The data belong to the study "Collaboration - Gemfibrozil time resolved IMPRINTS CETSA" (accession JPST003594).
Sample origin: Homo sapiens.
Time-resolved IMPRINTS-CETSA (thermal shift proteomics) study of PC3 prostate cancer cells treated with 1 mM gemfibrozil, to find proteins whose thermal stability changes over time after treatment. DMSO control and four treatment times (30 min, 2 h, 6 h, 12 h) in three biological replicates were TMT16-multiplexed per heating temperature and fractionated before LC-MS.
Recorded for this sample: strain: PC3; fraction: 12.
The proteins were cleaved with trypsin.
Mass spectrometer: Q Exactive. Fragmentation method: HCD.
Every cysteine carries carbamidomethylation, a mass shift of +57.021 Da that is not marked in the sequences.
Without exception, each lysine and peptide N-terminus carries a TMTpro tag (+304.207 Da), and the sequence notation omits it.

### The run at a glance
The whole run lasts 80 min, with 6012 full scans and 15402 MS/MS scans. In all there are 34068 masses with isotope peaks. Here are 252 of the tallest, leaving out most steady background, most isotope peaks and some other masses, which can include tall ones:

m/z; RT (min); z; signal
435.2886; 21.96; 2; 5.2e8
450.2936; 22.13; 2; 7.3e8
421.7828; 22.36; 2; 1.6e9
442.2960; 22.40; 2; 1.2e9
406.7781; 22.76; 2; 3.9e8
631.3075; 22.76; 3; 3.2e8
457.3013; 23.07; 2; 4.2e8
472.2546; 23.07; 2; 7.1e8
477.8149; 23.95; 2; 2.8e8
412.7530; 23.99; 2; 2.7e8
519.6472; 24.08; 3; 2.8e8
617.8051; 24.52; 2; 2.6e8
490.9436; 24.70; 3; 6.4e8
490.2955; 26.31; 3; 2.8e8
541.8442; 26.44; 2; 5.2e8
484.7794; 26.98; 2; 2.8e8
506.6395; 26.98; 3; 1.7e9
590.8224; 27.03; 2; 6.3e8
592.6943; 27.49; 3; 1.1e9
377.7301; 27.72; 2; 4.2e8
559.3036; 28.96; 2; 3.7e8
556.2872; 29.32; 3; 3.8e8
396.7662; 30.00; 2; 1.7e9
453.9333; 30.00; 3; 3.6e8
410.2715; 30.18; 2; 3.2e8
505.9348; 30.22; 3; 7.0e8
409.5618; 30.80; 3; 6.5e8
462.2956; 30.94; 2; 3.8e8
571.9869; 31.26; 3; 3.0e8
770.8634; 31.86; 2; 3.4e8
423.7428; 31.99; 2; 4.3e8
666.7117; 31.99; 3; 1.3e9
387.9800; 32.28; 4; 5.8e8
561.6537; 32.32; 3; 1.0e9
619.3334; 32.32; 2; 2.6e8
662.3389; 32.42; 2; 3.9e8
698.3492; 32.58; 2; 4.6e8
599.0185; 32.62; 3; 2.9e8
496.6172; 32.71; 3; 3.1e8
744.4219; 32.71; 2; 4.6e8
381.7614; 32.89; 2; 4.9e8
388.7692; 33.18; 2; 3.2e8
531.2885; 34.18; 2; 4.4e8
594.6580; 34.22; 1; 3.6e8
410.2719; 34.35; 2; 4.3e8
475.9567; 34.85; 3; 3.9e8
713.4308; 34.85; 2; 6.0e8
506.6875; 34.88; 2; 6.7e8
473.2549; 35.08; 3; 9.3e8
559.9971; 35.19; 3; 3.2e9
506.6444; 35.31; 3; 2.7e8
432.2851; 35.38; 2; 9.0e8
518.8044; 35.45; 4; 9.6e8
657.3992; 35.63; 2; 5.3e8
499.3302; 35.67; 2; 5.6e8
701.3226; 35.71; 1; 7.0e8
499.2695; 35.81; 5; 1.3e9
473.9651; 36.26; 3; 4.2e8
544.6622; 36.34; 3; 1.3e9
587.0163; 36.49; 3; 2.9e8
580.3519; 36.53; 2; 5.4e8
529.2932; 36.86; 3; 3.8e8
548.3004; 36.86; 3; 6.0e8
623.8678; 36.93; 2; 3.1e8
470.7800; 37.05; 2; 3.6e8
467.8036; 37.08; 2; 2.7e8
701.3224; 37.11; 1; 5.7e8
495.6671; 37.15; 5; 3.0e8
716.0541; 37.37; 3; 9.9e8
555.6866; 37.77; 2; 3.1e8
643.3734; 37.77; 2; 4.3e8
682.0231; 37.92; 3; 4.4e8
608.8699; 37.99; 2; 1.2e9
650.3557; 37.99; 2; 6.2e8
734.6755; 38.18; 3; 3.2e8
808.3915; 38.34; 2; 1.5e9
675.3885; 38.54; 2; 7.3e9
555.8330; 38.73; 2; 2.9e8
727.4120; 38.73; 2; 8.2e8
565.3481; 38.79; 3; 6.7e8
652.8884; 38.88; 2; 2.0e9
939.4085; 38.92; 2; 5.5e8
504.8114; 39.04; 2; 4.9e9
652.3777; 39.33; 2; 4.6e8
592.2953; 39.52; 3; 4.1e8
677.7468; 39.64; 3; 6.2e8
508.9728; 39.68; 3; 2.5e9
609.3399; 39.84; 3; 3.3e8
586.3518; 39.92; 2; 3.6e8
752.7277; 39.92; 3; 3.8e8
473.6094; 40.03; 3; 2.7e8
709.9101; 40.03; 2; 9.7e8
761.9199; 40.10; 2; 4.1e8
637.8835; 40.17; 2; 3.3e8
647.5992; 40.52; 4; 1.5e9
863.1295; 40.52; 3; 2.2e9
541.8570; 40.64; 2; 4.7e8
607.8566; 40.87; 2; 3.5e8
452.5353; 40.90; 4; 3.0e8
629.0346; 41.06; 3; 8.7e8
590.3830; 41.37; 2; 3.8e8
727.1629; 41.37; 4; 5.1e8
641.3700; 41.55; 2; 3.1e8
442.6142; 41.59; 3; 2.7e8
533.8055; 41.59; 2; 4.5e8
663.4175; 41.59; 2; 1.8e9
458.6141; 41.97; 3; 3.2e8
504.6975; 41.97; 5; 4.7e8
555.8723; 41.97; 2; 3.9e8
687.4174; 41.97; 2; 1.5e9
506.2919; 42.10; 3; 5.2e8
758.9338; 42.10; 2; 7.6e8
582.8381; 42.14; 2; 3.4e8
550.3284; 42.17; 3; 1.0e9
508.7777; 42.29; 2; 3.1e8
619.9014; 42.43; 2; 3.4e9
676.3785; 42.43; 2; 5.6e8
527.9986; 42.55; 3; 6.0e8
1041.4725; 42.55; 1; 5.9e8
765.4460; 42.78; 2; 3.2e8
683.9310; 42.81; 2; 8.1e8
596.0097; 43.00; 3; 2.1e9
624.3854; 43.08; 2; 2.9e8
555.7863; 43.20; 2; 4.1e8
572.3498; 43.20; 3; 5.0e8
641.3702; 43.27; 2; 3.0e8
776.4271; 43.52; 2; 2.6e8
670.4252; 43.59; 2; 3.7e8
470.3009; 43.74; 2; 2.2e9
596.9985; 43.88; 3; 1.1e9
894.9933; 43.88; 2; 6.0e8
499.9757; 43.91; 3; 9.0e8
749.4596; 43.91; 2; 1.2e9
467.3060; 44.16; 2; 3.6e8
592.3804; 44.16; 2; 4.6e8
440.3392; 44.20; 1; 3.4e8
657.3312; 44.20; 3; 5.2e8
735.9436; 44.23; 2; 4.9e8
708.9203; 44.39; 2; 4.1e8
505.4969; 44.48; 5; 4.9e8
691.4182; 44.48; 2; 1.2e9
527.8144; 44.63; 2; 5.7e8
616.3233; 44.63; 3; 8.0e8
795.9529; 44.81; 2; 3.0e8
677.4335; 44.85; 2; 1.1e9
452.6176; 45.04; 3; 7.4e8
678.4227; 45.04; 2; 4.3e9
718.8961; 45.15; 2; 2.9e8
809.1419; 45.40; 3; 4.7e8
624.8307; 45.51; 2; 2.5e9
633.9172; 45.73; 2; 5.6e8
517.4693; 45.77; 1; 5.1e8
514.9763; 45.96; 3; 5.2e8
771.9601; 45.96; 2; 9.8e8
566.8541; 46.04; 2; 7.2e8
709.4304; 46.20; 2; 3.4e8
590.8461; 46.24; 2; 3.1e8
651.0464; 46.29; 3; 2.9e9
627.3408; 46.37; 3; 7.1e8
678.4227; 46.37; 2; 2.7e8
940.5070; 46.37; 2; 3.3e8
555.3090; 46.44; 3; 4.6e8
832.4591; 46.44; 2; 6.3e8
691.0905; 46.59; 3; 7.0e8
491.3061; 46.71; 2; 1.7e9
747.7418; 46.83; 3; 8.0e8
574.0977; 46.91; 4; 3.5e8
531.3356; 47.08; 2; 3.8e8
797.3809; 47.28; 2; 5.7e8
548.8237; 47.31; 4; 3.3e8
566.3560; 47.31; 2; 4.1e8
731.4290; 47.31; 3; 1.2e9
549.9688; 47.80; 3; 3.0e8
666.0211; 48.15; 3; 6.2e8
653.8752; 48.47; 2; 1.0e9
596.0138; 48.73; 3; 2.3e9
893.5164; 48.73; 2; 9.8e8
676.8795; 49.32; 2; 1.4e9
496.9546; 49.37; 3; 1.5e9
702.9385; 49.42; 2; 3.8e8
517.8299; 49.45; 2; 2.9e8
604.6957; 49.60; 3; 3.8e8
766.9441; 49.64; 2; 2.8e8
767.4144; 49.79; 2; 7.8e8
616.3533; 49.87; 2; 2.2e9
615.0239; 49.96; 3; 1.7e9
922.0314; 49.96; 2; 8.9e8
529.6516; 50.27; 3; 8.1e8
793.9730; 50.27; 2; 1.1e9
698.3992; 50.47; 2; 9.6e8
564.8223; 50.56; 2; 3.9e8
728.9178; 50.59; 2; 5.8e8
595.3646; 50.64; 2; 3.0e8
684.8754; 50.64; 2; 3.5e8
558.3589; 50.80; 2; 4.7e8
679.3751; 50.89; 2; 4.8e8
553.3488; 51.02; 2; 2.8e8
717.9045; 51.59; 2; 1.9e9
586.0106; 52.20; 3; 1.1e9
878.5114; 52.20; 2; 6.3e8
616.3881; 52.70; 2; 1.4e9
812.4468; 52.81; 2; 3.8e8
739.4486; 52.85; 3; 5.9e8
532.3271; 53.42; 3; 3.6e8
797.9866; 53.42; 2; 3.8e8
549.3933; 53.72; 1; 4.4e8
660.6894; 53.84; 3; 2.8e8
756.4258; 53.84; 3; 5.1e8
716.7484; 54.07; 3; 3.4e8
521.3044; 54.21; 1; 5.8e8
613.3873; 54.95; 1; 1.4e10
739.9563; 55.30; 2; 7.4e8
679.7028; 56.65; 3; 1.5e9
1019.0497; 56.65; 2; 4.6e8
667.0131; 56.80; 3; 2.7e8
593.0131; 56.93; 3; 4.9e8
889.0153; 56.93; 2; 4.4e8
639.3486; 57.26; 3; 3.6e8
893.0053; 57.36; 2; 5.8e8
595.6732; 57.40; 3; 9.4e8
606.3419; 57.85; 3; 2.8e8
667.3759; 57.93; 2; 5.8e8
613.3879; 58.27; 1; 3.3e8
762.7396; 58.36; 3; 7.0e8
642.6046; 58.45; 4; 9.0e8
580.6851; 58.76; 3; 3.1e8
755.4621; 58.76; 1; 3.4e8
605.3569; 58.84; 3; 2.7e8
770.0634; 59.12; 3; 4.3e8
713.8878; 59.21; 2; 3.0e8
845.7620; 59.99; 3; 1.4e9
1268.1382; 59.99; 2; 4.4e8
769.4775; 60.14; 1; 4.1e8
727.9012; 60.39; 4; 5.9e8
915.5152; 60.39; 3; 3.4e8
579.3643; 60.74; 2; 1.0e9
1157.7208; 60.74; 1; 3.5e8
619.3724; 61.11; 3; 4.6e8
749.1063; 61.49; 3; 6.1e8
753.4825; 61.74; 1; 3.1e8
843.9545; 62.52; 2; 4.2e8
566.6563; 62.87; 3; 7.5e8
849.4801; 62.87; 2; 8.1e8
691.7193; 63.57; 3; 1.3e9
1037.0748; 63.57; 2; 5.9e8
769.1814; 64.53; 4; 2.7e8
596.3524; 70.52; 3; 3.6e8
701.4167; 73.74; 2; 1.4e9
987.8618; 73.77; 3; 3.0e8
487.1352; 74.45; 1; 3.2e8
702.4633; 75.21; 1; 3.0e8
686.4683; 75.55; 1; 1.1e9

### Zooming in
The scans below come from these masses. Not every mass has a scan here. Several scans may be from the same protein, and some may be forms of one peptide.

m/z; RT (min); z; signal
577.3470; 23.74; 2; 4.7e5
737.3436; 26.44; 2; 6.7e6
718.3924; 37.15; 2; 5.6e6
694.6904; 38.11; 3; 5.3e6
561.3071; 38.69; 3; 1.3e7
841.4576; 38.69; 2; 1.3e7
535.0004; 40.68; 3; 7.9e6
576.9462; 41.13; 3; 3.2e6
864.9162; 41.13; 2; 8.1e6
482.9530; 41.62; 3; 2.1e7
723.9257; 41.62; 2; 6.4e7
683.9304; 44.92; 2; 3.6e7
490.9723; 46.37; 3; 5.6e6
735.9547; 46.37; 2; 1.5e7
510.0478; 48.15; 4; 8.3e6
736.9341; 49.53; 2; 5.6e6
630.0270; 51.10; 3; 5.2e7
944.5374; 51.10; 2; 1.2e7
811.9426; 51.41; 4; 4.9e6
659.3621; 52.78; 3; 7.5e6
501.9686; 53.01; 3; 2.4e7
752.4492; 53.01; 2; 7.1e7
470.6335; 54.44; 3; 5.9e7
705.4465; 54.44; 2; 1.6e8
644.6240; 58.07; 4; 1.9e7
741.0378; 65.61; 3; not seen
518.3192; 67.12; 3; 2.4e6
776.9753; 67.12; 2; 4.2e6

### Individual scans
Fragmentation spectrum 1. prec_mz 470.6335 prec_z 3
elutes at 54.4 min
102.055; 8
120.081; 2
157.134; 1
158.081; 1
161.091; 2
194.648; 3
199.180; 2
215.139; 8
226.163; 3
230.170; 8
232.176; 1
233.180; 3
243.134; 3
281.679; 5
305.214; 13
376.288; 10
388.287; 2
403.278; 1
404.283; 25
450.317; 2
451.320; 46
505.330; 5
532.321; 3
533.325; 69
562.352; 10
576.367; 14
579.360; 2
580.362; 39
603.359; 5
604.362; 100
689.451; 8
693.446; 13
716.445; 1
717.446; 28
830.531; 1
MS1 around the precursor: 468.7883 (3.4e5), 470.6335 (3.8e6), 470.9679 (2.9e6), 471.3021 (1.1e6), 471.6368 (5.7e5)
Best hit: VEAILEK (confidence 0.98)
Source protein: BAG family molecular chaperone regulator 3 (BAG3, O95817)
Fragment ions: 451.320 [y1 +K] | 226.163 [y1 2+] | 580.362 [y2 +E] | 693.446 [y3 +L] | 404.283 [b1 +V] | 533.325 [b2 +E] | 604.362 [b3 +A] | 717.446 [b4 +I] | 830.531 [b5 +L] | 562.352 [y2-H2O] | 281.679 [y2-H2O 2+] | 376.288 [a1] | 505.330 [a2] | 576.367 [a3] | 689.451 [a4] | 215.139 [internal-LE-CO] | 243.134 [internal-LE] | 102.055 [immonium E] | 305.214 [tag ion]

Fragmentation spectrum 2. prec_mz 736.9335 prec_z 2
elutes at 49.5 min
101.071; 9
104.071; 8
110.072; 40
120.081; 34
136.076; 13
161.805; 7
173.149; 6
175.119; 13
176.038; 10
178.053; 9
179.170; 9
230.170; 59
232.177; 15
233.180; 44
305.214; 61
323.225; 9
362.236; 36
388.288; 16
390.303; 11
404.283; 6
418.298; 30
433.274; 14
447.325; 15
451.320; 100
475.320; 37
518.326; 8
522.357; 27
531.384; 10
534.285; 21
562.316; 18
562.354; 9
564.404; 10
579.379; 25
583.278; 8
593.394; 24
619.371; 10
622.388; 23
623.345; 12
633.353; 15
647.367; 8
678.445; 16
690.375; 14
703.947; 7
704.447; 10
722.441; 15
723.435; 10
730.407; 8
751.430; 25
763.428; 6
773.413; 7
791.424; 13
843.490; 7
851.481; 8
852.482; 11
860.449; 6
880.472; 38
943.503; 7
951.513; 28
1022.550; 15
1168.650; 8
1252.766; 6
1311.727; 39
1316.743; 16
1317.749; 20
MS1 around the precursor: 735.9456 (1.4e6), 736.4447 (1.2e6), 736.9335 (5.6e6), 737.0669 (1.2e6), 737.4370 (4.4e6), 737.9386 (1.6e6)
Best hit: GLFEEAAK (confidence 0.99)
Source protein: Nuclear pore complex protein Nup93 (NUP93, Q8N1F7)
Fragment ions: 451.320 [y1 +K] | 522.357 [y2 +A] | 593.394 [y3 +A] | 722.441 [y4 +E] | 851.481 [y5 +E] | 362.236 [b1 +G] | 475.320 [b2 +L] | 622.388 [b3 +F] | 751.430 [b4 +E] | 880.472 [b5 +E] | 951.513 [b6 +A] | 1022.550 [b7 +A] | 447.325 [a2] | 723.435 [a4] | 852.482 [a5] | 120.081 [immonium F] | 305.214 [tag ion]

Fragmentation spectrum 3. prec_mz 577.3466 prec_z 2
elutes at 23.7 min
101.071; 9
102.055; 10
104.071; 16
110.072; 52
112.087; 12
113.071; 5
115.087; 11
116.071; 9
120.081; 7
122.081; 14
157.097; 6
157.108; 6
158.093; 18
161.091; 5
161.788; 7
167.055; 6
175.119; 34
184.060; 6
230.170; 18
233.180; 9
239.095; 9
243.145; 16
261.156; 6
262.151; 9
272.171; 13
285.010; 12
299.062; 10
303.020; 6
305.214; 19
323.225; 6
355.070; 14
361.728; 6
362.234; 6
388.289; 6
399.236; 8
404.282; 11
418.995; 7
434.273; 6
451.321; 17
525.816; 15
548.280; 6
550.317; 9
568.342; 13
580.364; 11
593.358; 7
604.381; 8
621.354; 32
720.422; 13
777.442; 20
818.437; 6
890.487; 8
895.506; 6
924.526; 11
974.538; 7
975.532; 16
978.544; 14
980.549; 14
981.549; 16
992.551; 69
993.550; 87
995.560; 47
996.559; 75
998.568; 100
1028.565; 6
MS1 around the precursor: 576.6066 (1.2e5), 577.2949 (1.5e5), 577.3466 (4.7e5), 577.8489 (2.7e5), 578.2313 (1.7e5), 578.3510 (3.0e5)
Best hit: none found

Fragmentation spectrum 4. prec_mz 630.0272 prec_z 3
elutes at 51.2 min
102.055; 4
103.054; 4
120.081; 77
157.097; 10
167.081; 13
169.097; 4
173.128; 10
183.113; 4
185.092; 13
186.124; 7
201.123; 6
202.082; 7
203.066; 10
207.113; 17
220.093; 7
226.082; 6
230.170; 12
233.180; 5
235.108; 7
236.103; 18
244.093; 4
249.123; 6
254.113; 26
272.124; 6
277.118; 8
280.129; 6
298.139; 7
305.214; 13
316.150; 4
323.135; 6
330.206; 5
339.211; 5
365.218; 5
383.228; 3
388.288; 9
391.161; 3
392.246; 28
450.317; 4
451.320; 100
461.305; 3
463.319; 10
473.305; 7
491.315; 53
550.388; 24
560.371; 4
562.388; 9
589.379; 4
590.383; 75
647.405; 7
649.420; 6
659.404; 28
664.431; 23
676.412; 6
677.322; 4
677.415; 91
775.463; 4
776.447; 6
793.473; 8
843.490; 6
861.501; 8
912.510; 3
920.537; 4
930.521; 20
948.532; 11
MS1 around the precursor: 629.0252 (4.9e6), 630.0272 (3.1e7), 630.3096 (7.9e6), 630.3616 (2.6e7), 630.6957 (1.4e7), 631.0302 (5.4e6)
Best hit: SVVSPSSFENVK (confidence 0.99)
Source protein: Cell division control protein 42 homolog (CDC42, P60953)
Fragment ions: 451.320 [y1 +K] | 550.388 [y2 +V] | 664.431 [y3 +N] | 793.473 [y4 +E] | 392.246 [b1 +S] | 491.315 [b2 +V] | 590.383 [b3 +V] | 677.415 [b4 +S] | 861.501 [b6 +PS] | 948.532 [b7 +S] | 647.405 [y3-NH3] | 775.463 [y4-H2O] | 776.447 [y4-NH3] | 473.305 [b2-H2O] | 659.404 [b4-H2O] | 843.490 [b6-H2O] | 930.521 [b7-H2O] | 463.319 [a2] | 562.388 [a3] | 649.420 [a4] | 920.537 [a7] | 157.097 [internal-SP-CO] | 167.081 [internal-SP-H2O] | 185.092 [internal-SP] | 207.113 [internal-SF-CO] | 226.082 [internal-EN-H2O] | 235.108 [internal-SF] | 244.093 [internal-EN] | 249.123 [internal-FE-CO] | 254.113 [internal-SPS-H2O] | 272.124 [internal-SPS] | 277.118 [internal-FE] | 383.228 [internal-VVSP] | 391.161 [internal-FEN] | 102.055 [immonium E] | 120.081 [immonium F] | 305.214 [tag ion]

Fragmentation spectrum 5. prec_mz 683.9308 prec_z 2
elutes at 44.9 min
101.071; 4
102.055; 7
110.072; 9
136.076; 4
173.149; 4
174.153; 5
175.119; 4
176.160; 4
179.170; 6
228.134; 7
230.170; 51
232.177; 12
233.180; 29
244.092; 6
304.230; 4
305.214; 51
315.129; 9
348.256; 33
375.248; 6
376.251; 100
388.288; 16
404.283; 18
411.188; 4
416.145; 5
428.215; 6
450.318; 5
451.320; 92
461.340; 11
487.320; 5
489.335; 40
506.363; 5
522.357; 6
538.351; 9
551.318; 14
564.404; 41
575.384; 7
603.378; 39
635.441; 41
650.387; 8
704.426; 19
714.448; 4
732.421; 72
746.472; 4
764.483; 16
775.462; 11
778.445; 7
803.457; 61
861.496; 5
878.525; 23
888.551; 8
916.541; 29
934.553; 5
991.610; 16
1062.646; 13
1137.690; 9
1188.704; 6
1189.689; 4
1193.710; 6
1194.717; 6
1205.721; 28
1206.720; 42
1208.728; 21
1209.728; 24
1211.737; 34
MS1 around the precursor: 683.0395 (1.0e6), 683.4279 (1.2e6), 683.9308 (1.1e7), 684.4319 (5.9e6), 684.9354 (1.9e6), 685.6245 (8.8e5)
Best hit: ALNEALK (confidence 0.99)
Source protein: Alanine--tRNA ligase, cytoplasmic (AARS1, P49588)
Fragment ions: 451.320 [y1 +K] | 564.404 [y2 +L] | 635.441 [y3 +A] | 764.483 [y4 +E] | 878.525 [y5 +N] | 991.610 [y6 +L] | 376.251 [b1 +A] | 489.335 [b2 +L] | 603.378 [b3 +N] | 732.421 [b4 +E] | 803.457 [b5 +A] | 916.541 [b6 +L] | 746.472 [y4-H2O] | 861.496 [y5-NH3] | 348.256 [a1] | 461.340 [a2] | 575.384 [a3] | 704.426 [a4] | 775.462 [a5] | 888.551 [a6] | 228.134 [internal-LN] | 244.092 [internal-NE] | 315.129 [internal-NEA] | 428.215 [internal-LNEA] | 102.055 [immonium E] | 305.214 [tag ion]

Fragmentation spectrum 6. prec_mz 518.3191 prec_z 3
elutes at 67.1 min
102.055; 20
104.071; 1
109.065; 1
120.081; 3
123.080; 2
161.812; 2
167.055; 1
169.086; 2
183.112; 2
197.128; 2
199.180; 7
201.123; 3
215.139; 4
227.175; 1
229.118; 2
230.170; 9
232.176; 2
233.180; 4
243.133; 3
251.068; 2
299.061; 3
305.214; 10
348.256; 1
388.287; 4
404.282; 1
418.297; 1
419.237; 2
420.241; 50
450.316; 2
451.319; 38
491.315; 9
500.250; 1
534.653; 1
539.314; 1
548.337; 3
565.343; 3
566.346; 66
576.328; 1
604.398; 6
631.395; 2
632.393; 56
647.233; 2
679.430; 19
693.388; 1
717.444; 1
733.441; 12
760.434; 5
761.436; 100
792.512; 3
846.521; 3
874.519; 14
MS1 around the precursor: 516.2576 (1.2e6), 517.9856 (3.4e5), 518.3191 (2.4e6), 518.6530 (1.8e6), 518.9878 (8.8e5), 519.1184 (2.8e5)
Best hit: DVLELLDK (confidence 0.99)
Source protein: 14-3-3 protein beta/alpha (YWHAB, P31946)
Fragment ions: 451.319 [y1 +K] | 566.346 [y2 +D] | 679.430 [y3 +L] | 792.512 [y4 +L] | 420.241 [b1 +D] | 632.393 [b3 +VL] | 761.436 [b4 +E] | 874.519 [b5 +L] | 548.337 [y2-H2O] | 491.315 [a2] | 604.398 [a3] | 733.441 [a4] | 846.521 [a5] | 199.180 [internal-LL-CO] | 201.123 [internal-LD-CO] | 215.139 [internal-LE-CO] | 227.175 [internal-LL] | 229.118 [internal-LD] | 243.133 [internal-LE] | 102.055 [immonium E] | 305.214 [tag ion]

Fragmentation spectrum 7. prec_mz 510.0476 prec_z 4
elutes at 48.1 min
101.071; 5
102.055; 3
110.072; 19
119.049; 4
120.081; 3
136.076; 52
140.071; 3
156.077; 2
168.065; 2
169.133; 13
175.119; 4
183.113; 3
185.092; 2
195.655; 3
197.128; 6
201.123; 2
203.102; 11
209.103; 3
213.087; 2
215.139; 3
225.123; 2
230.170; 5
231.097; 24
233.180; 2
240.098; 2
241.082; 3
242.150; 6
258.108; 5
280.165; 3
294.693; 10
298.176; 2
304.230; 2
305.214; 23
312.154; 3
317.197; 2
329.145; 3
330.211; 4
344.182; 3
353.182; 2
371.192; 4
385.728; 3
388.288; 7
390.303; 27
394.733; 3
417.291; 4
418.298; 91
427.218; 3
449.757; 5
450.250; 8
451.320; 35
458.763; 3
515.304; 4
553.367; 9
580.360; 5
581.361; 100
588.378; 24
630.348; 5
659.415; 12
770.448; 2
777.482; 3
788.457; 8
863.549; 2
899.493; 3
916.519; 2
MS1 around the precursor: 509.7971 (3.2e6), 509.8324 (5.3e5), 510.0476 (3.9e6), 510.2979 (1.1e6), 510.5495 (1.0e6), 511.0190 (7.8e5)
Best hit: no peptide assigned

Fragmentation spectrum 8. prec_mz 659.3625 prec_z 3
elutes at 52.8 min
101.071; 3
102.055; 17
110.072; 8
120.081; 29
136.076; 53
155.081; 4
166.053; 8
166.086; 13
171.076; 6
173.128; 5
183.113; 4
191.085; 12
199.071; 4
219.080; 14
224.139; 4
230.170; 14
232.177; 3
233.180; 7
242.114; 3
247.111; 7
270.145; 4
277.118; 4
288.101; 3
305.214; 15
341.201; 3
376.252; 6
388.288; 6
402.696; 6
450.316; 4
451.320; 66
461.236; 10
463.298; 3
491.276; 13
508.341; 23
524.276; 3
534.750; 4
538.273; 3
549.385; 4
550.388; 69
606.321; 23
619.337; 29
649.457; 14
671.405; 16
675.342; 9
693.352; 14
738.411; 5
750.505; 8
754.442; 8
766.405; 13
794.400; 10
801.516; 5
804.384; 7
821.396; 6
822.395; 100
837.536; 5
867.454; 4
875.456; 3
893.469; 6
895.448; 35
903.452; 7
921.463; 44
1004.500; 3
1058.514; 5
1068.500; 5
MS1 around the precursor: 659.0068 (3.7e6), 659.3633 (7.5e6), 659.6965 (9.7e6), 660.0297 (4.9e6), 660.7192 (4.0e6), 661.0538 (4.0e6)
Best hit: WDSEVM[Oxidation]ASTVVK (confidence 0.99)
Source protein: NAD(P)H-hydrate epimerase (NAXE, Q8NCW5)
Fragment ions: 451.320 [y1 +K] | 550.388 [y2 +V] | 649.457 [y3 +V] | 750.505 [y4 +T] | 837.536 [y5 +S] | 606.321 [b2 +WD] | 693.352 [b3 +S] | 822.395 [b4 +E] | 921.463 [b5 +V] | 1068.500 [b6 +M[Oxidation]] | 675.342 [b3-H2O] | 804.384 [b4-H2O] | 903.452 [b5-H2O] | 1004.500 [b6-CH4SO] | 463.298 [a1] | 794.400 [a4] | 893.469 [a5] | 191.085 [internal-M[Oxidation]A-CO] | 219.080 [internal-M[Oxidation]A] | 247.111 [internal-VM[Oxidation]] | 102.055 [immonium E] | 305.214 [tag ion]

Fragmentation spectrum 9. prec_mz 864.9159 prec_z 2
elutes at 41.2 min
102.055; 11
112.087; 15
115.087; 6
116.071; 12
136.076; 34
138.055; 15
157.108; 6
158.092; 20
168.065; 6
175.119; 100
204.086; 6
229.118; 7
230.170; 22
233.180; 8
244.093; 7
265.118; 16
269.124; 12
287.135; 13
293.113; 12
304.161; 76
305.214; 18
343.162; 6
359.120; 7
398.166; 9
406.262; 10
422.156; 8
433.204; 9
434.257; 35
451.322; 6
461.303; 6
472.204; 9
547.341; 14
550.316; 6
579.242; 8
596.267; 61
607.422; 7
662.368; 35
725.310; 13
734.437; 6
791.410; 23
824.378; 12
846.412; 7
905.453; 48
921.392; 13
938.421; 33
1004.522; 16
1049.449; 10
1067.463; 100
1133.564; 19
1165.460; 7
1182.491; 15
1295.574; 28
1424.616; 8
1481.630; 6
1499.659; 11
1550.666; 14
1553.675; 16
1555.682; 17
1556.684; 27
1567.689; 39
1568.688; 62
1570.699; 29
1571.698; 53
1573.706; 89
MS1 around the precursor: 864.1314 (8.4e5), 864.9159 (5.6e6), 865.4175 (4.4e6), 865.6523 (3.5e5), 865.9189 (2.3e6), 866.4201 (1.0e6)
Best hit: ELDENVEYEER (confidence 0.99)
Source protein: Retinoblastoma-binding protein 5 (RBBP5, Q15291)
Fragment ions: 175.119 [y1 +R] | 304.161 [y2 +E] | 433.204 [y3 +E] | 596.267 [y4 +Y] | 725.310 [y5 +E] | 824.378 [y6 +V] | 938.421 [y7 +N] | 1067.463 [y8 +E] | 1182.491 [y9 +D] | 1295.574 [y10 +L] | 434.257 [b1 +E] | 547.341 [b2 +L] | 662.368 [b3 +D] | 791.410 [b4 +E] | 905.453 [b5 +N] | 1004.522 [b6 +V] | 1133.564 [b7 +E] | 157.108 [y1-H2O] | 158.092 [y1-NH3] | 287.135 [y2-NH3] | 579.242 [y4-NH3] | 921.392 [y7-NH3] | 1049.449 [y8-H2O] | 1165.460 [y9-NH3] | 406.262 [a1] | 229.118 [internal-LD] | 244.093 [internal-EN] | 265.118 [internal-EY-CO] | 293.113 [internal-EY] | 343.162 [internal-ENV] | 359.120 [internal-DEN] | 422.156 [internal-EYE] | 472.204 [internal-LDEN] | 102.055 [immonium E] | 112.087 [immonium R-NH3] | 136.076 [immonium Y] | 305.214 [tag ion]

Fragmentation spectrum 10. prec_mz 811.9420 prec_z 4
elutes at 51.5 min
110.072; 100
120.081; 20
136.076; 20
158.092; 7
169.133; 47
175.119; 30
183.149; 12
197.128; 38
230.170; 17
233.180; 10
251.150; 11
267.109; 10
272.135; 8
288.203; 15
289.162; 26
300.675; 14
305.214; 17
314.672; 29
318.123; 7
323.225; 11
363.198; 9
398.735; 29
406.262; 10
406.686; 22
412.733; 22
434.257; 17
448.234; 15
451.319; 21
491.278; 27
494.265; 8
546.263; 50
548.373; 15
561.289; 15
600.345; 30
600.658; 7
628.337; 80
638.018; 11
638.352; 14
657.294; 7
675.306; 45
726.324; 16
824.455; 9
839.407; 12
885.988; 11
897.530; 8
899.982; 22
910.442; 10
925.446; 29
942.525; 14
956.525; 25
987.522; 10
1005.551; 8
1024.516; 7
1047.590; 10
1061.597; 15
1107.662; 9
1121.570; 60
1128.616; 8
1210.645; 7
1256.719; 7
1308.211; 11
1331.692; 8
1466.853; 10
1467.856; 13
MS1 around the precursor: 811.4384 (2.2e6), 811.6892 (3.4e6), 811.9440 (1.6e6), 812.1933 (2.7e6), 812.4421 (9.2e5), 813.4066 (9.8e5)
Best hit: EGHPVYPQLRPGYIPIPVLHEGAENR with an M+2 precursor (confidence 0.99)
Source protein: BAG family molecular chaperone regulator 3 (BAG3, O95817)
Fragment ions: 175.119 [y1 +R] | 289.162 [y2 +N] | 546.263 [y5 +GAE] | 675.306 [y6 +E] | 406.686 [y7 2+ +H] | 925.446 [y8 +L] | 1024.516 [y9 +V] | 1121.570 [y10 +P] | 561.289 [y10 2+] | 1128.616 [y20 2+] | 1308.211 [y23 2+ +PVY] | 434.257 [b1 +E] | 491.278 [b2 +G] | 628.337 [b3 +H] | 314.672 [b3 2+] | 363.198 [b4 2+ +P] | 824.455 [b5 +V] | 412.733 [b5 2+] | 987.522 [b6 +Y] | 494.265 [b6 2+] | 899.982 [b13 2+] | 956.525 [b14 2+ +I] | 638.018 [b14 3+] | 1061.597 [b16 2+ +PI] | 942.525 [b23 3+] | 158.092 [y1-NH3] | 272.135 [y2-NH3] | 657.294 [y6-H2O] | 406.262 [a1] | 600.345 [a3] | 169.133 [internal-PV-CO] | 197.128 [internal-PV] | 251.150 [internal-LH] | 267.109 [internal-HE] | 110.072 [immonium H] | 136.076 [immonium Y] | 305.214 [tag ion] | 638.352 [b14 3+ isotope]

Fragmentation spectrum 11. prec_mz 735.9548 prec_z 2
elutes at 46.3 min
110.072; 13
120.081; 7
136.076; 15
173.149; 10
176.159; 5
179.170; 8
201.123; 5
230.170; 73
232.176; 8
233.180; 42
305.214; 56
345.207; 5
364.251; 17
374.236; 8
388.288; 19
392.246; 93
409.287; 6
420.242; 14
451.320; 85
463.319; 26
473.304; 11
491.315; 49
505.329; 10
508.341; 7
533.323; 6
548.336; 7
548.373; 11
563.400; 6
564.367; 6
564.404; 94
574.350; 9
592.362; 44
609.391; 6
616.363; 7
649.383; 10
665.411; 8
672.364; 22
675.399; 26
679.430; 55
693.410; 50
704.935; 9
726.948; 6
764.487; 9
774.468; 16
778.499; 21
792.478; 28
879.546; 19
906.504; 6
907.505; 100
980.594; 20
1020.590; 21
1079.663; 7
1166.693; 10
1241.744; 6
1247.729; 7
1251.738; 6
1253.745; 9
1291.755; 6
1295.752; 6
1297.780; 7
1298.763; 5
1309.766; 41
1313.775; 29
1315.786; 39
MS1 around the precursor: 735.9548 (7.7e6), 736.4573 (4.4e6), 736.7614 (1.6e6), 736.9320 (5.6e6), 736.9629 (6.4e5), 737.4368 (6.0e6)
Best hit: SVTTVDLK (confidence 0.99)
Source protein: Chloride intracellular channel protein 4 (CLIC4, Q9Y696)
Fragment ions: 451.320 [y1 +K] | 564.404 [y2 +L] | 679.430 [y3 +D] | 778.499 [y4 +V] | 879.546 [y5 +T] | 980.594 [y6 +T] | 1079.663 [y7 +V] | 392.246 [b1 +S] | 491.315 [b2 +V] | 592.362 [b3 +T] | 693.410 [b4 +T] | 792.478 [b5 +V] | 907.505 [b6 +D] | 1020.590 [b7 +L] | 473.304 [b2-H2O] | 574.350 [b3-H2O] | 675.399 [b4-H2O] | 774.468 [b5-H2O] | 364.251 [a1] | 463.319 [a2] | 564.367 [a3] | 665.411 [a4] | 764.487 [a5] | 726.948 [prec-H2O 2+] | 201.123 [internal-VT] | 305.214 [tag ion]

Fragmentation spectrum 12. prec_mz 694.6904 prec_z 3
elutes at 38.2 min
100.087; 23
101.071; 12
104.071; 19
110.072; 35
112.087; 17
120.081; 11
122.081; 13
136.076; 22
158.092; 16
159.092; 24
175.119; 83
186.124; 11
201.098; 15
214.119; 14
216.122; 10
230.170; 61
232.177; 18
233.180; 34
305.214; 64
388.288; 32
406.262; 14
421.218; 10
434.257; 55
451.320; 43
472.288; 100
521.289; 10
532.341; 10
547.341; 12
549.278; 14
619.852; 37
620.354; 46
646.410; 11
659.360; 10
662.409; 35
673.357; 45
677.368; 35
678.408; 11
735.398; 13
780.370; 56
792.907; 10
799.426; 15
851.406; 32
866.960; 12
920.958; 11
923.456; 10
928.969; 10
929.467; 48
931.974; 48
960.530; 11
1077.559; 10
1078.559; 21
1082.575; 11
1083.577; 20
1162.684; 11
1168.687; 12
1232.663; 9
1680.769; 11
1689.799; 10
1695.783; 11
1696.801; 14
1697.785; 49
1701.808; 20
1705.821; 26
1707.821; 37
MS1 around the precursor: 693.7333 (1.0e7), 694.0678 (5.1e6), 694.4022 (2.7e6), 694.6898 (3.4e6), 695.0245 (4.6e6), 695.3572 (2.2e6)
Best hit: ESGSDAWKQYM[Oxidation]R (confidence 0.99)
Source protein: Alpha-aminoadipic semialdehyde dehydrogenase (ALDH7A1, P49419)
Fragment ions: 175.119 [y1 +R] | 434.257 [b1 +E] | 521.289 [b2 +S] | 780.370 [b5 +GSD] | 851.406 [b6 +A] | 735.398 [b8 2+ +WK] | 799.426 [b9 2+ +Q] | 158.092 [y1-NH3] | 421.218 [y3-CH4SO] | 549.278 [y4-CH4SO] | 406.262 [a1] | 673.357 [prec-CH4SO 3+] | 101.071 [immonium Q] | 112.087 [immonium R-NH3] | 136.076 [immonium Y] | 159.092 [immonium W] | 305.214 [tag ion]

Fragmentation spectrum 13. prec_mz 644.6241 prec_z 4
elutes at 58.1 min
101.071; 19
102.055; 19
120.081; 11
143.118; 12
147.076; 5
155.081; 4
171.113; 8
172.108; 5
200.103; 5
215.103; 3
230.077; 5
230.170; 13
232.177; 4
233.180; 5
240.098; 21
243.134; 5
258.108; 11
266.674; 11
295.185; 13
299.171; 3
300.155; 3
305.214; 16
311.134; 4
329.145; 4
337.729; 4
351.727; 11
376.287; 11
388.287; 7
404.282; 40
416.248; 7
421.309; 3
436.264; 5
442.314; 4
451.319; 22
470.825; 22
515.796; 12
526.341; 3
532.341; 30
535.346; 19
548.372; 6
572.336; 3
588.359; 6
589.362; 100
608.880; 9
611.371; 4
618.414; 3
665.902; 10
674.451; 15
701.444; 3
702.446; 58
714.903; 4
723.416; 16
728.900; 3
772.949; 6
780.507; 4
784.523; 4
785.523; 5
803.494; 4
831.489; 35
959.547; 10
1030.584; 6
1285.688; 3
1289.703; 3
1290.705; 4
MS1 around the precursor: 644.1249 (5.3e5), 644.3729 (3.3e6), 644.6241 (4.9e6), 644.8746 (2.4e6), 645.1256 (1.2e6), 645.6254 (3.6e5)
Best hit: VQGLEQAVDNFEGKK with an M+1 precursor (confidence 0.99)
Source protein: BAG family molecular chaperone regulator 3 (BAG3, O95817)
Fragment ions: 451.319 [y1 +K] | 442.314 [y2 2+ +K] | 470.825 [y3 2+ +G] | 535.346 [y4 2+ +E] | 608.880 [y5 2+ +F] | 665.902 [y6 2+ +N] | 723.416 [y7 2+ +D] | 772.949 [y8 2+ +V] | 404.282 [b1 +V] | 532.341 [b2 +Q] | 589.362 [b3 +G] | 702.446 [b4 +L] | 831.489 [b5 +E] | 959.547 [b6 +Q] | 1030.584 [b7 +A] | 526.341 [y4-H2O 2+] | 714.903 [y7-NH3 2+] | 572.336 [b3-NH3] | 376.287 [a1] | 674.451 [a4] | 803.494 [a5] | 143.118 [internal-GL-CO] | 171.113 [internal-GL] | 172.108 [internal-QA-CO] | 200.103 [internal-QA] | 215.103 [internal-VD] | 230.077 [internal-DN] | 240.098 [internal-EQ-H2O] | 243.134 [internal-LE] | 258.108 [internal-EQ] | 299.171 [internal-QGL] | 300.155 [internal-GLE] | 311.134 [internal-EQA-H2O] | 329.145 [internal-EQA] | 101.071 [immonium Q] | 102.055 [immonium E] | 120.081 [immonium F] | 305.214 [tag ion]

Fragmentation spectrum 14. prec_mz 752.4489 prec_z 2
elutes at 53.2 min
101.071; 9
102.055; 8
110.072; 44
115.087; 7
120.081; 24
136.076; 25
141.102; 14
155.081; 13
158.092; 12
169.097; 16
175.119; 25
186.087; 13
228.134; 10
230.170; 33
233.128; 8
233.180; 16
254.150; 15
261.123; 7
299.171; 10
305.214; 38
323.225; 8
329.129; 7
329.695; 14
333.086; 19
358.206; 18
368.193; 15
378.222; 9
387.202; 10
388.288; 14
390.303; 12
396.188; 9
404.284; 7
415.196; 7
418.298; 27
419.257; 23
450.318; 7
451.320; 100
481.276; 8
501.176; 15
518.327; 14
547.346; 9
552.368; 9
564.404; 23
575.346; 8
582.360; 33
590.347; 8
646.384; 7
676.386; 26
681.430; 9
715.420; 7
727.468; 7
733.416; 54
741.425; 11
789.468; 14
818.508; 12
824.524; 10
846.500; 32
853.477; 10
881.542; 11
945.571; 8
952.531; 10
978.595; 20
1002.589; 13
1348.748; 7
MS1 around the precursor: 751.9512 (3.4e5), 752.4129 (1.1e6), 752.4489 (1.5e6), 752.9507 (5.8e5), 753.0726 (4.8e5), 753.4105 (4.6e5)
Best hit: LEELYTK (confidence 0.99)
Source protein: 26S proteasome non-ATPase regulatory subunit 13 (PSMD13, Q9UNM6)
Fragment ions: 451.320 [y1 +K] | 552.368 [y2 +T] | 418.298 [b1 +L] | 547.346 [b2 +E] | 676.386 [b3 +E] | 789.468 [b4 +L] | 952.531 [b5 +Y] | 390.303 [a1] | 102.055 [immonium E] | 136.076 [immonium Y] | 305.214 [tag ion]

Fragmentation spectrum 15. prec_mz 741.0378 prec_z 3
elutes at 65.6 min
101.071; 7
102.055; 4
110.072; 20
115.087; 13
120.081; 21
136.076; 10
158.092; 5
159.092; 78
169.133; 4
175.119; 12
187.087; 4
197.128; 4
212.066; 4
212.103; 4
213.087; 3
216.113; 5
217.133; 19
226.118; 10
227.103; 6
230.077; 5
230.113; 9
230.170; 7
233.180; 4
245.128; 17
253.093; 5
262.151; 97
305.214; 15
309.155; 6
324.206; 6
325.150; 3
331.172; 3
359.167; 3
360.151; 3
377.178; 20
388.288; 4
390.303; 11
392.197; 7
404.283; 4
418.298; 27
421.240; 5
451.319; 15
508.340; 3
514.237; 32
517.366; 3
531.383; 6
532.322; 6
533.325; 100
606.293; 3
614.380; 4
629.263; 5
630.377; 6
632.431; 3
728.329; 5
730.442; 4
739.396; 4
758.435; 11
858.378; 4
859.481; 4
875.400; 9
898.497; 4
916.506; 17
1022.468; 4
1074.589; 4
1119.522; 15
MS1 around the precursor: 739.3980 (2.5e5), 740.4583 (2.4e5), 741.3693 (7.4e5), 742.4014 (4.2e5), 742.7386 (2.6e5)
Best hit: IDPQTGWPFFVDHN[Deamidated]SR (confidence 0.99)
Source protein: BAG family molecular chaperone regulator 3 (BAG3, O95817)
Fragment ions: 175.119 [y1 +R] | 262.151 [y2 +S] | 377.178 [y3 +N[Deamidated]] | 514.237 [y4 +H] | 629.263 [y5 +D] | 728.329 [y6 +V] | 875.400 [y7 +F] | 1022.468 [y8 +F] | 1119.522 [y9 +P] | 418.298 [b1 +I] | 533.325 [b2 +D] | 630.377 [b3 +P] | 758.435 [b4 +Q] | 859.481 [b5 +T] | 916.506 [b6 +G] | 158.092 [y1-NH3] | 359.167 [y3-H2O] | 360.151 [y3-NH3] | 858.378 [y7-NH3] | 898.497 [b6-H2O] | 390.303 [a1] | 730.442 [a4] | 212.103 [internal-QT-H2O] | 213.087 [internal-DP] | 217.133 [internal-PF-CO] | 226.118 [internal-PQ] | 230.113 [internal-QT] | 245.128 [internal-PF] | 253.093 [internal-DH] | 392.197 [internal-PFF] | 606.293 [internal-PFFVD] | 101.071 [immonium Q] | 110.072 [immonium H] | 120.081 [immonium F] | 159.092 [immonium W] | 305.214 [tag ion]

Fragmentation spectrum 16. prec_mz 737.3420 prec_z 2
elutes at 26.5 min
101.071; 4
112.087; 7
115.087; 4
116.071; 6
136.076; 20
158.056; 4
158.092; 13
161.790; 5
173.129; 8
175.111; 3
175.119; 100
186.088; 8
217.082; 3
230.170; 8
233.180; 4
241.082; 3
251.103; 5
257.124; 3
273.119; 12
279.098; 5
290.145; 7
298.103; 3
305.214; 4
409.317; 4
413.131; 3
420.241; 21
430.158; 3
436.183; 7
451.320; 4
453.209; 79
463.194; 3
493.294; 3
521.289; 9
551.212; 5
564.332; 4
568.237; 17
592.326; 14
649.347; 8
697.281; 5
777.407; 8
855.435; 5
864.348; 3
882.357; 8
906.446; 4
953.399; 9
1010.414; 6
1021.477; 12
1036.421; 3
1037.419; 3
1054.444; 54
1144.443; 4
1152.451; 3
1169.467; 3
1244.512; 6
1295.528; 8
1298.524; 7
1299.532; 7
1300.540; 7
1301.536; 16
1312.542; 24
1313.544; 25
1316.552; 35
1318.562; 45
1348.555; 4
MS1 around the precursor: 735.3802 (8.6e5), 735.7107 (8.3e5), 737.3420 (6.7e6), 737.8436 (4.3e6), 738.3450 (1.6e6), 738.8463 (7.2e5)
Best hit: DTAGQEDYDR (confidence 0.99)
Source protein: Cell division control protein 42 homolog (CDC42, P60953) (or a close relative)
Fragment ions: 175.119 [y1 +R] | 290.145 [y2 +D] | 453.209 [y3 +Y] | 568.237 [y4 +D] | 697.281 [y5 +E] | 882.357 [y7 +GQ] | 953.399 [y8 +A] | 1054.444 [y9 +T] | 420.241 [b1 +D] | 521.289 [b2 +T] | 592.326 [b3 +A] | 649.347 [b4 +G] | 777.407 [b5 +Q] | 906.446 [b6 +E] | 1021.477 [b7 +D] | 158.092 [y1-NH3] | 273.119 [y2-NH3] | 436.183 [y3-NH3] | 551.212 [y4-NH3] | 864.348 [y7-H2O] | 1037.419 [y9-NH3] | 493.294 [a2] | 564.332 [a3] | 186.088 [internal-GQ] | 251.103 [internal-DY-CO] | 257.124 [internal-AGQ] | 279.098 [internal-DY] | 430.158 [internal-GQED] | 101.071 [immonium Q] | 112.087 [immonium R-NH3] | 136.076 [immonium Y] | 305.214 [tag ion]

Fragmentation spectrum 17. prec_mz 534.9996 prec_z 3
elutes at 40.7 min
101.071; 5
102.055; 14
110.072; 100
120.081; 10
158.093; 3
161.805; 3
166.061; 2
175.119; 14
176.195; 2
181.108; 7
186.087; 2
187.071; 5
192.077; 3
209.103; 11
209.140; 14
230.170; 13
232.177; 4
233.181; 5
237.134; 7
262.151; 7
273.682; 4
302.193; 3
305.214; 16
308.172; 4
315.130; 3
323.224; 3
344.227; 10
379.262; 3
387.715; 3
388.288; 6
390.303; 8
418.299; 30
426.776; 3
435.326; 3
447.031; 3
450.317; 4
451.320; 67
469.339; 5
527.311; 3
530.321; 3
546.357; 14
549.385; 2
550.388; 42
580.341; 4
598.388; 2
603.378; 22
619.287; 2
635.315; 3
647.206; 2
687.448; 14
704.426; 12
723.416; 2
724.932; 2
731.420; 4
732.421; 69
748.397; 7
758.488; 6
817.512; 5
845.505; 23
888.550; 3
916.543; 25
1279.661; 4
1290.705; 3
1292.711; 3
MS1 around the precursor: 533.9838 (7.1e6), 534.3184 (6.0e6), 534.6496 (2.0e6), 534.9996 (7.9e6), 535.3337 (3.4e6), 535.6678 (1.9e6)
Best hit: LQGEIAHVK (confidence 0.99)
Source protein: Keratin, type II cytoskeletal 2 epidermal (KRT2, P35908) (or a close relative), a common contaminant
Fragment ions: 451.320 [y1 +K] | 550.388 [y2 +V] | 687.448 [y3 +H] | 344.227 [y3 2+] | 758.488 [y4 +A] | 418.299 [b1 +L] | 546.357 [b2 +Q] | 603.378 [b3 +G] | 732.421 [b4 +E] | 845.505 [b5 +I] | 916.543 [b6 +A] | 390.303 [a1] | 704.426 [a4] | 817.512 [a5] | 888.550 [a6] | 158.093 [internal-QG-CO] | 181.108 [internal-AH-CO] | 186.087 [internal-QG] | 187.071 [internal-GE] | 209.103 [internal-AH] | 209.140 [internal-HV-CO] | 237.134 [internal-HV] | 308.172 [internal-AHV] | 315.130 [internal-QGE] | 101.071 [immonium Q] | 102.055 [immonium E] | 110.072 [immonium H] | 305.214 [tag ion]

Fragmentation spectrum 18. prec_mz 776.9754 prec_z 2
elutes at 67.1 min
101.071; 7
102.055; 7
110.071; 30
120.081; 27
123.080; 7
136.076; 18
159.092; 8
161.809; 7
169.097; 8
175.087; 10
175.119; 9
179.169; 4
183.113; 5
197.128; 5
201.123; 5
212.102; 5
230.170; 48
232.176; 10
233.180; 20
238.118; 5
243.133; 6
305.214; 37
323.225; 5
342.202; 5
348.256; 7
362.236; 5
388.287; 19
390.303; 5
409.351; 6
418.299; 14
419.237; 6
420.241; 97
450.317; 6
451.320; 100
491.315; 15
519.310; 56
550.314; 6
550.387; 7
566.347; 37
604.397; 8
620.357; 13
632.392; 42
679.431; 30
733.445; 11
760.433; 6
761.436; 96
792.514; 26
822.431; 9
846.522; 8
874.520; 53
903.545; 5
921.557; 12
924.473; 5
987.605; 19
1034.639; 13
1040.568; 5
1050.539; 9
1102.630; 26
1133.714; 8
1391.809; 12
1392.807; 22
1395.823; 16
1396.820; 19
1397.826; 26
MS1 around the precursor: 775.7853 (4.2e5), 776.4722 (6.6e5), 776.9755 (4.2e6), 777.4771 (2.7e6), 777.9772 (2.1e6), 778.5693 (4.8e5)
Same neutral mass as scan 6, in a different charge state and at about the same time. Recurring here: scan 6's b1, b3, b4, b5, y1, y2, y3 and y4.
Best hit: DVLELLDK (confidence 0.99)
Source protein: 14-3-3 protein beta/alpha (YWHAB, P31946)
Fragment ions: 451.320 [y1 +K] | 566.347 [y2 +D] | 679.431 [y3 +L] | 792.514 [y4 +L] | 921.557 [y5 +E] | 1034.639 [y6 +L] | 1133.714 [y7 +V] | 420.241 [b1 +D] | 519.310 [b2 +V] | 632.392 [b3 +L] | 761.436 [b4 +E] | 874.520 [b5 +L] | 987.605 [b6 +L] | 1102.630 [b7 +D] | 903.545 [y5-H2O] | 491.315 [a2] | 604.397 [a3] | 733.445 [a4] | 846.522 [a5] | 243.133 [internal-LE] | 342.202 [internal-VLE] | 102.055 [immonium E] | 305.214 [tag ion]

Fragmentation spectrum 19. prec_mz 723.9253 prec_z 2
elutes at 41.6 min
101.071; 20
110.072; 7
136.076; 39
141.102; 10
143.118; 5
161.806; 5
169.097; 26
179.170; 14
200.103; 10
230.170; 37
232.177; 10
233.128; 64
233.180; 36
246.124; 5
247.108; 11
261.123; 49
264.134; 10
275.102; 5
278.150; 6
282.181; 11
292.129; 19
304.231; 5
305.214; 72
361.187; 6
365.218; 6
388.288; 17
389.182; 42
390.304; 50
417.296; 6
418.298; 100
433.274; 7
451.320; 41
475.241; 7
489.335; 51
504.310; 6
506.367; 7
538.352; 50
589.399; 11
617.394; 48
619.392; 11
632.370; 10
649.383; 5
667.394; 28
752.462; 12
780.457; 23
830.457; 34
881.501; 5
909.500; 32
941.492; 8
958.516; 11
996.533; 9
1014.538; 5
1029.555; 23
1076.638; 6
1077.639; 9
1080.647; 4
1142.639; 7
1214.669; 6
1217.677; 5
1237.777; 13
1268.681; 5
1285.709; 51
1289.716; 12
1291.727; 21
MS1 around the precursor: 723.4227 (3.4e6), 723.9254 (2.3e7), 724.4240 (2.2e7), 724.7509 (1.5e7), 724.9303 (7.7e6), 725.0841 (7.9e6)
Best hit: LAQYESK (confidence 0.99)
Source protein: Elongation factor 1-beta (EEF1B2, P24534)
Fragment ions: 451.320 [y1 +K] | 538.352 [y2 +S] | 667.394 [y3 +E] | 830.457 [y4 +Y] | 958.516 [y5 +Q] | 1029.555 [y6 +A] | 418.298 [b1 +L] | 489.335 [b2 +A] | 617.394 [b3 +Q] | 780.457 [b4 +Y] | 909.500 [b5 +E] | 996.533 [b6 +S] | 649.383 [y3-H2O] | 941.492 [y5-NH3] | 390.304 [a1] | 589.399 [a3] | 752.462 [a4] | 881.501 [a5] | 200.103 [internal-AQ] | 264.134 [internal-QY-CO] | 292.129 [internal-QY] | 101.071 [immonium Q] | 136.076 [immonium Y] | 305.214 [tag ion]

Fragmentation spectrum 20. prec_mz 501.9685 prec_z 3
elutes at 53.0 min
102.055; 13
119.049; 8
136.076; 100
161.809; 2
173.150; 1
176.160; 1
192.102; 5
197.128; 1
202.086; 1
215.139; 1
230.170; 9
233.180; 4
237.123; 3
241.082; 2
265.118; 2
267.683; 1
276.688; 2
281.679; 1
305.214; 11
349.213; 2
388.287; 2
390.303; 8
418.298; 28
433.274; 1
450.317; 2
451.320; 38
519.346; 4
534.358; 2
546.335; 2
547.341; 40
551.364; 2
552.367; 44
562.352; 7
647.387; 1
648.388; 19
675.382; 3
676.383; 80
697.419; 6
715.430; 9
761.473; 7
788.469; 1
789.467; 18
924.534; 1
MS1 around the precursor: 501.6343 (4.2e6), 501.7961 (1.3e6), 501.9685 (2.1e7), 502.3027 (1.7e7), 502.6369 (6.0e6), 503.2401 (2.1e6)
Same neutral mass as scan 14, in a different charge state and at about the same time. Recurring here: scan 14's b1, b2, b3, b4, y1 and y2.
Best hit: LEELYTK (confidence 0.99)
Source protein: 26S proteasome non-ATPase regulatory subunit 13 (PSMD13, Q9UNM6)
Fragment ions: 451.320 [y1 +K] | 552.367 [y2 +T] | 276.688 [y2 2+] | 715.430 [y3 +Y] | 418.298 [b1 +L] | 547.341 [b2 +E] | 676.383 [b3 +E] | 789.467 [b4 +L] | 534.358 [y2-H2O] | 267.683 [y2-H2O 2+] | 697.419 [y3-H2O] | 349.213 [y3-H2O 2+] | 390.303 [a1] | 519.346 [a2] | 648.388 [a3] | 761.473 [a4] | 237.123 [internal-YT-CO] | 265.118 [internal-YT] | 102.055 [immonium E] | 136.076 [immonium Y] | 305.214 [tag ion]

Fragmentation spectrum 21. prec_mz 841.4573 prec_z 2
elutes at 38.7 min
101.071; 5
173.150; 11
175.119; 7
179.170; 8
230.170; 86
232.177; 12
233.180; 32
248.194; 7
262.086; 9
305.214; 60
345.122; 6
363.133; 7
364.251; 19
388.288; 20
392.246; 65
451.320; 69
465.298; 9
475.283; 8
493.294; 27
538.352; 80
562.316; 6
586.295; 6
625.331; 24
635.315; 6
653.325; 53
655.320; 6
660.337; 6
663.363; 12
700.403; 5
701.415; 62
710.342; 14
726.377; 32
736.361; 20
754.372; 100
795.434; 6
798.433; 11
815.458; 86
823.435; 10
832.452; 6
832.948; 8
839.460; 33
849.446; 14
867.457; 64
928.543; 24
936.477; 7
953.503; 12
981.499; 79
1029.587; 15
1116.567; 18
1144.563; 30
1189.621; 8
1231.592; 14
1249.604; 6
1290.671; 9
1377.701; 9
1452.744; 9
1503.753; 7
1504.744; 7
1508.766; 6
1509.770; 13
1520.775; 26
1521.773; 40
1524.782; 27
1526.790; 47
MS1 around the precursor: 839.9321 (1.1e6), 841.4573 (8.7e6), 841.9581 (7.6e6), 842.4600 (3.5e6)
Best hit: STCTINYSK (confidence 0.99)
Source protein: Alpha-aminoadipic semialdehyde dehydrogenase (ALDH7A1, P49419)
Fragment ions: 451.320 [y1 +K] | 538.352 [y2 +S] | 701.415 [y3 +Y] | 815.458 [y4 +N] | 928.543 [y5 +I] | 1029.587 [y6 +T] | 1189.621 [y7 +C] | 1290.671 [y8 +T] | 392.246 [b1 +S] | 493.294 [b2 +T] | 653.325 [b3 +C] | 754.372 [b4 +T] | 867.457 [b5 +I] | 981.499 [b6 +N] | 1144.563 [b7 +Y] | 1231.592 [b8 +S] | 798.433 [y4-NH3] | 475.283 [b2-H2O] | 635.315 [b3-H2O] | 736.361 [b4-H2O] | 849.446 [b5-H2O] | 364.251 [a1] | 465.298 [a2] | 625.331 [a3] | 726.377 [a4] | 839.460 [a5] | 953.503 [a6] | 1116.567 [a7] | 832.452 [prec-H2O 2+] | 832.948 [prec-NH3 2+] | 262.086 [internal-TC] | 345.122 [internal-TCT-H2O] | 363.133 [internal-TCT] | 305.214 [tag ion]

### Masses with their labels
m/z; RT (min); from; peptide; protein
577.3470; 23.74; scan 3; unassigned; -
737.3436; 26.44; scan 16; DTAGQEDYDR; CDC42 (or a close relative)
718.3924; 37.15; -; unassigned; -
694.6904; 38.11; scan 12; ESGSDAWKQYM[Oxidation]R; ALDH7A1
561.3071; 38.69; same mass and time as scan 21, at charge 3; STCTINYSK; ALDH7A1
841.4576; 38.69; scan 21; STCTINYSK; ALDH7A1
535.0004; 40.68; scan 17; LQGEIAHVK; KRT2 (or a close relative), a contaminant
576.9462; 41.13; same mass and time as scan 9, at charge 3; ELDENVEYEER; RBBP5
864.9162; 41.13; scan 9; ELDENVEYEER; RBBP5
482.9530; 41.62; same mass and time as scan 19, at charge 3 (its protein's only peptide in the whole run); LAQYESK; EEF1B2 (rests on one peptide)
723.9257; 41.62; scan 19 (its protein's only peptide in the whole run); LAQYESK; EEF1B2 (rests on one peptide)
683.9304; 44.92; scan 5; ALNEALK; AARS1
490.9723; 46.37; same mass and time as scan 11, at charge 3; SVTTVDLK; CLIC4
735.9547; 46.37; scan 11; SVTTVDLK; CLIC4
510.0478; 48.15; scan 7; unassigned; -
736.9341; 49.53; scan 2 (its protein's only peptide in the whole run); GLFEEAAK; NUP93 (rests on one peptide)
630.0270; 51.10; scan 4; SVVSPSSFENVK; CDC42
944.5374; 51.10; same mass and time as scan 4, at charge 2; SVVSPSSFENVK; CDC42
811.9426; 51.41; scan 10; EGHPVYPQLRPGYIPIPVLHEGAENR with an M+2 precursor; BAG3
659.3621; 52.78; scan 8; WDSEVM[Oxidation]ASTVVK; NAXE
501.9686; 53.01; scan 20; LEELYTK; PSMD13
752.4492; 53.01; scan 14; LEELYTK; PSMD13
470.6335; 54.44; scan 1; VEAILEK; BAG3
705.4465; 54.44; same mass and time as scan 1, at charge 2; VEAILEK; BAG3
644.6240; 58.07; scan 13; VQGLEQAVDNFEGKK with an M+1 precursor; BAG3
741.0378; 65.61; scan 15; IDPQTGWPFFVDHN[Deamidated]SR; BAG3
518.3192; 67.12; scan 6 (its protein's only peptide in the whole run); DVLELLDK; YWHAB (rests on one peptide)
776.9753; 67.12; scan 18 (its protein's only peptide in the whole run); DVLELLDK; YWHAB (rests on one peptide)

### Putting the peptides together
- Scans 1, 10, 13 and 15: 4 peptides of BAG family molecular chaperone regulator 3 (BAG3, O95817). These scans cover residues 30-45, 81-106 and 425-446 of its 575 residues.
- Scans 4 and 16: 2 peptides of Cell division control protein 42 homolog (CDC42, P60953). These scans cover residues 57-66 and 83-94 of its 191 residues. 1 of the peptides could also come from a close relative.
- Scans 12 and 21: 2 peptides of Alpha-aminoadipic semialdehyde dehydrogenase (ALDH7A1, P49419). These scans cover residues 507-518 and 520-528 of its 539 residues.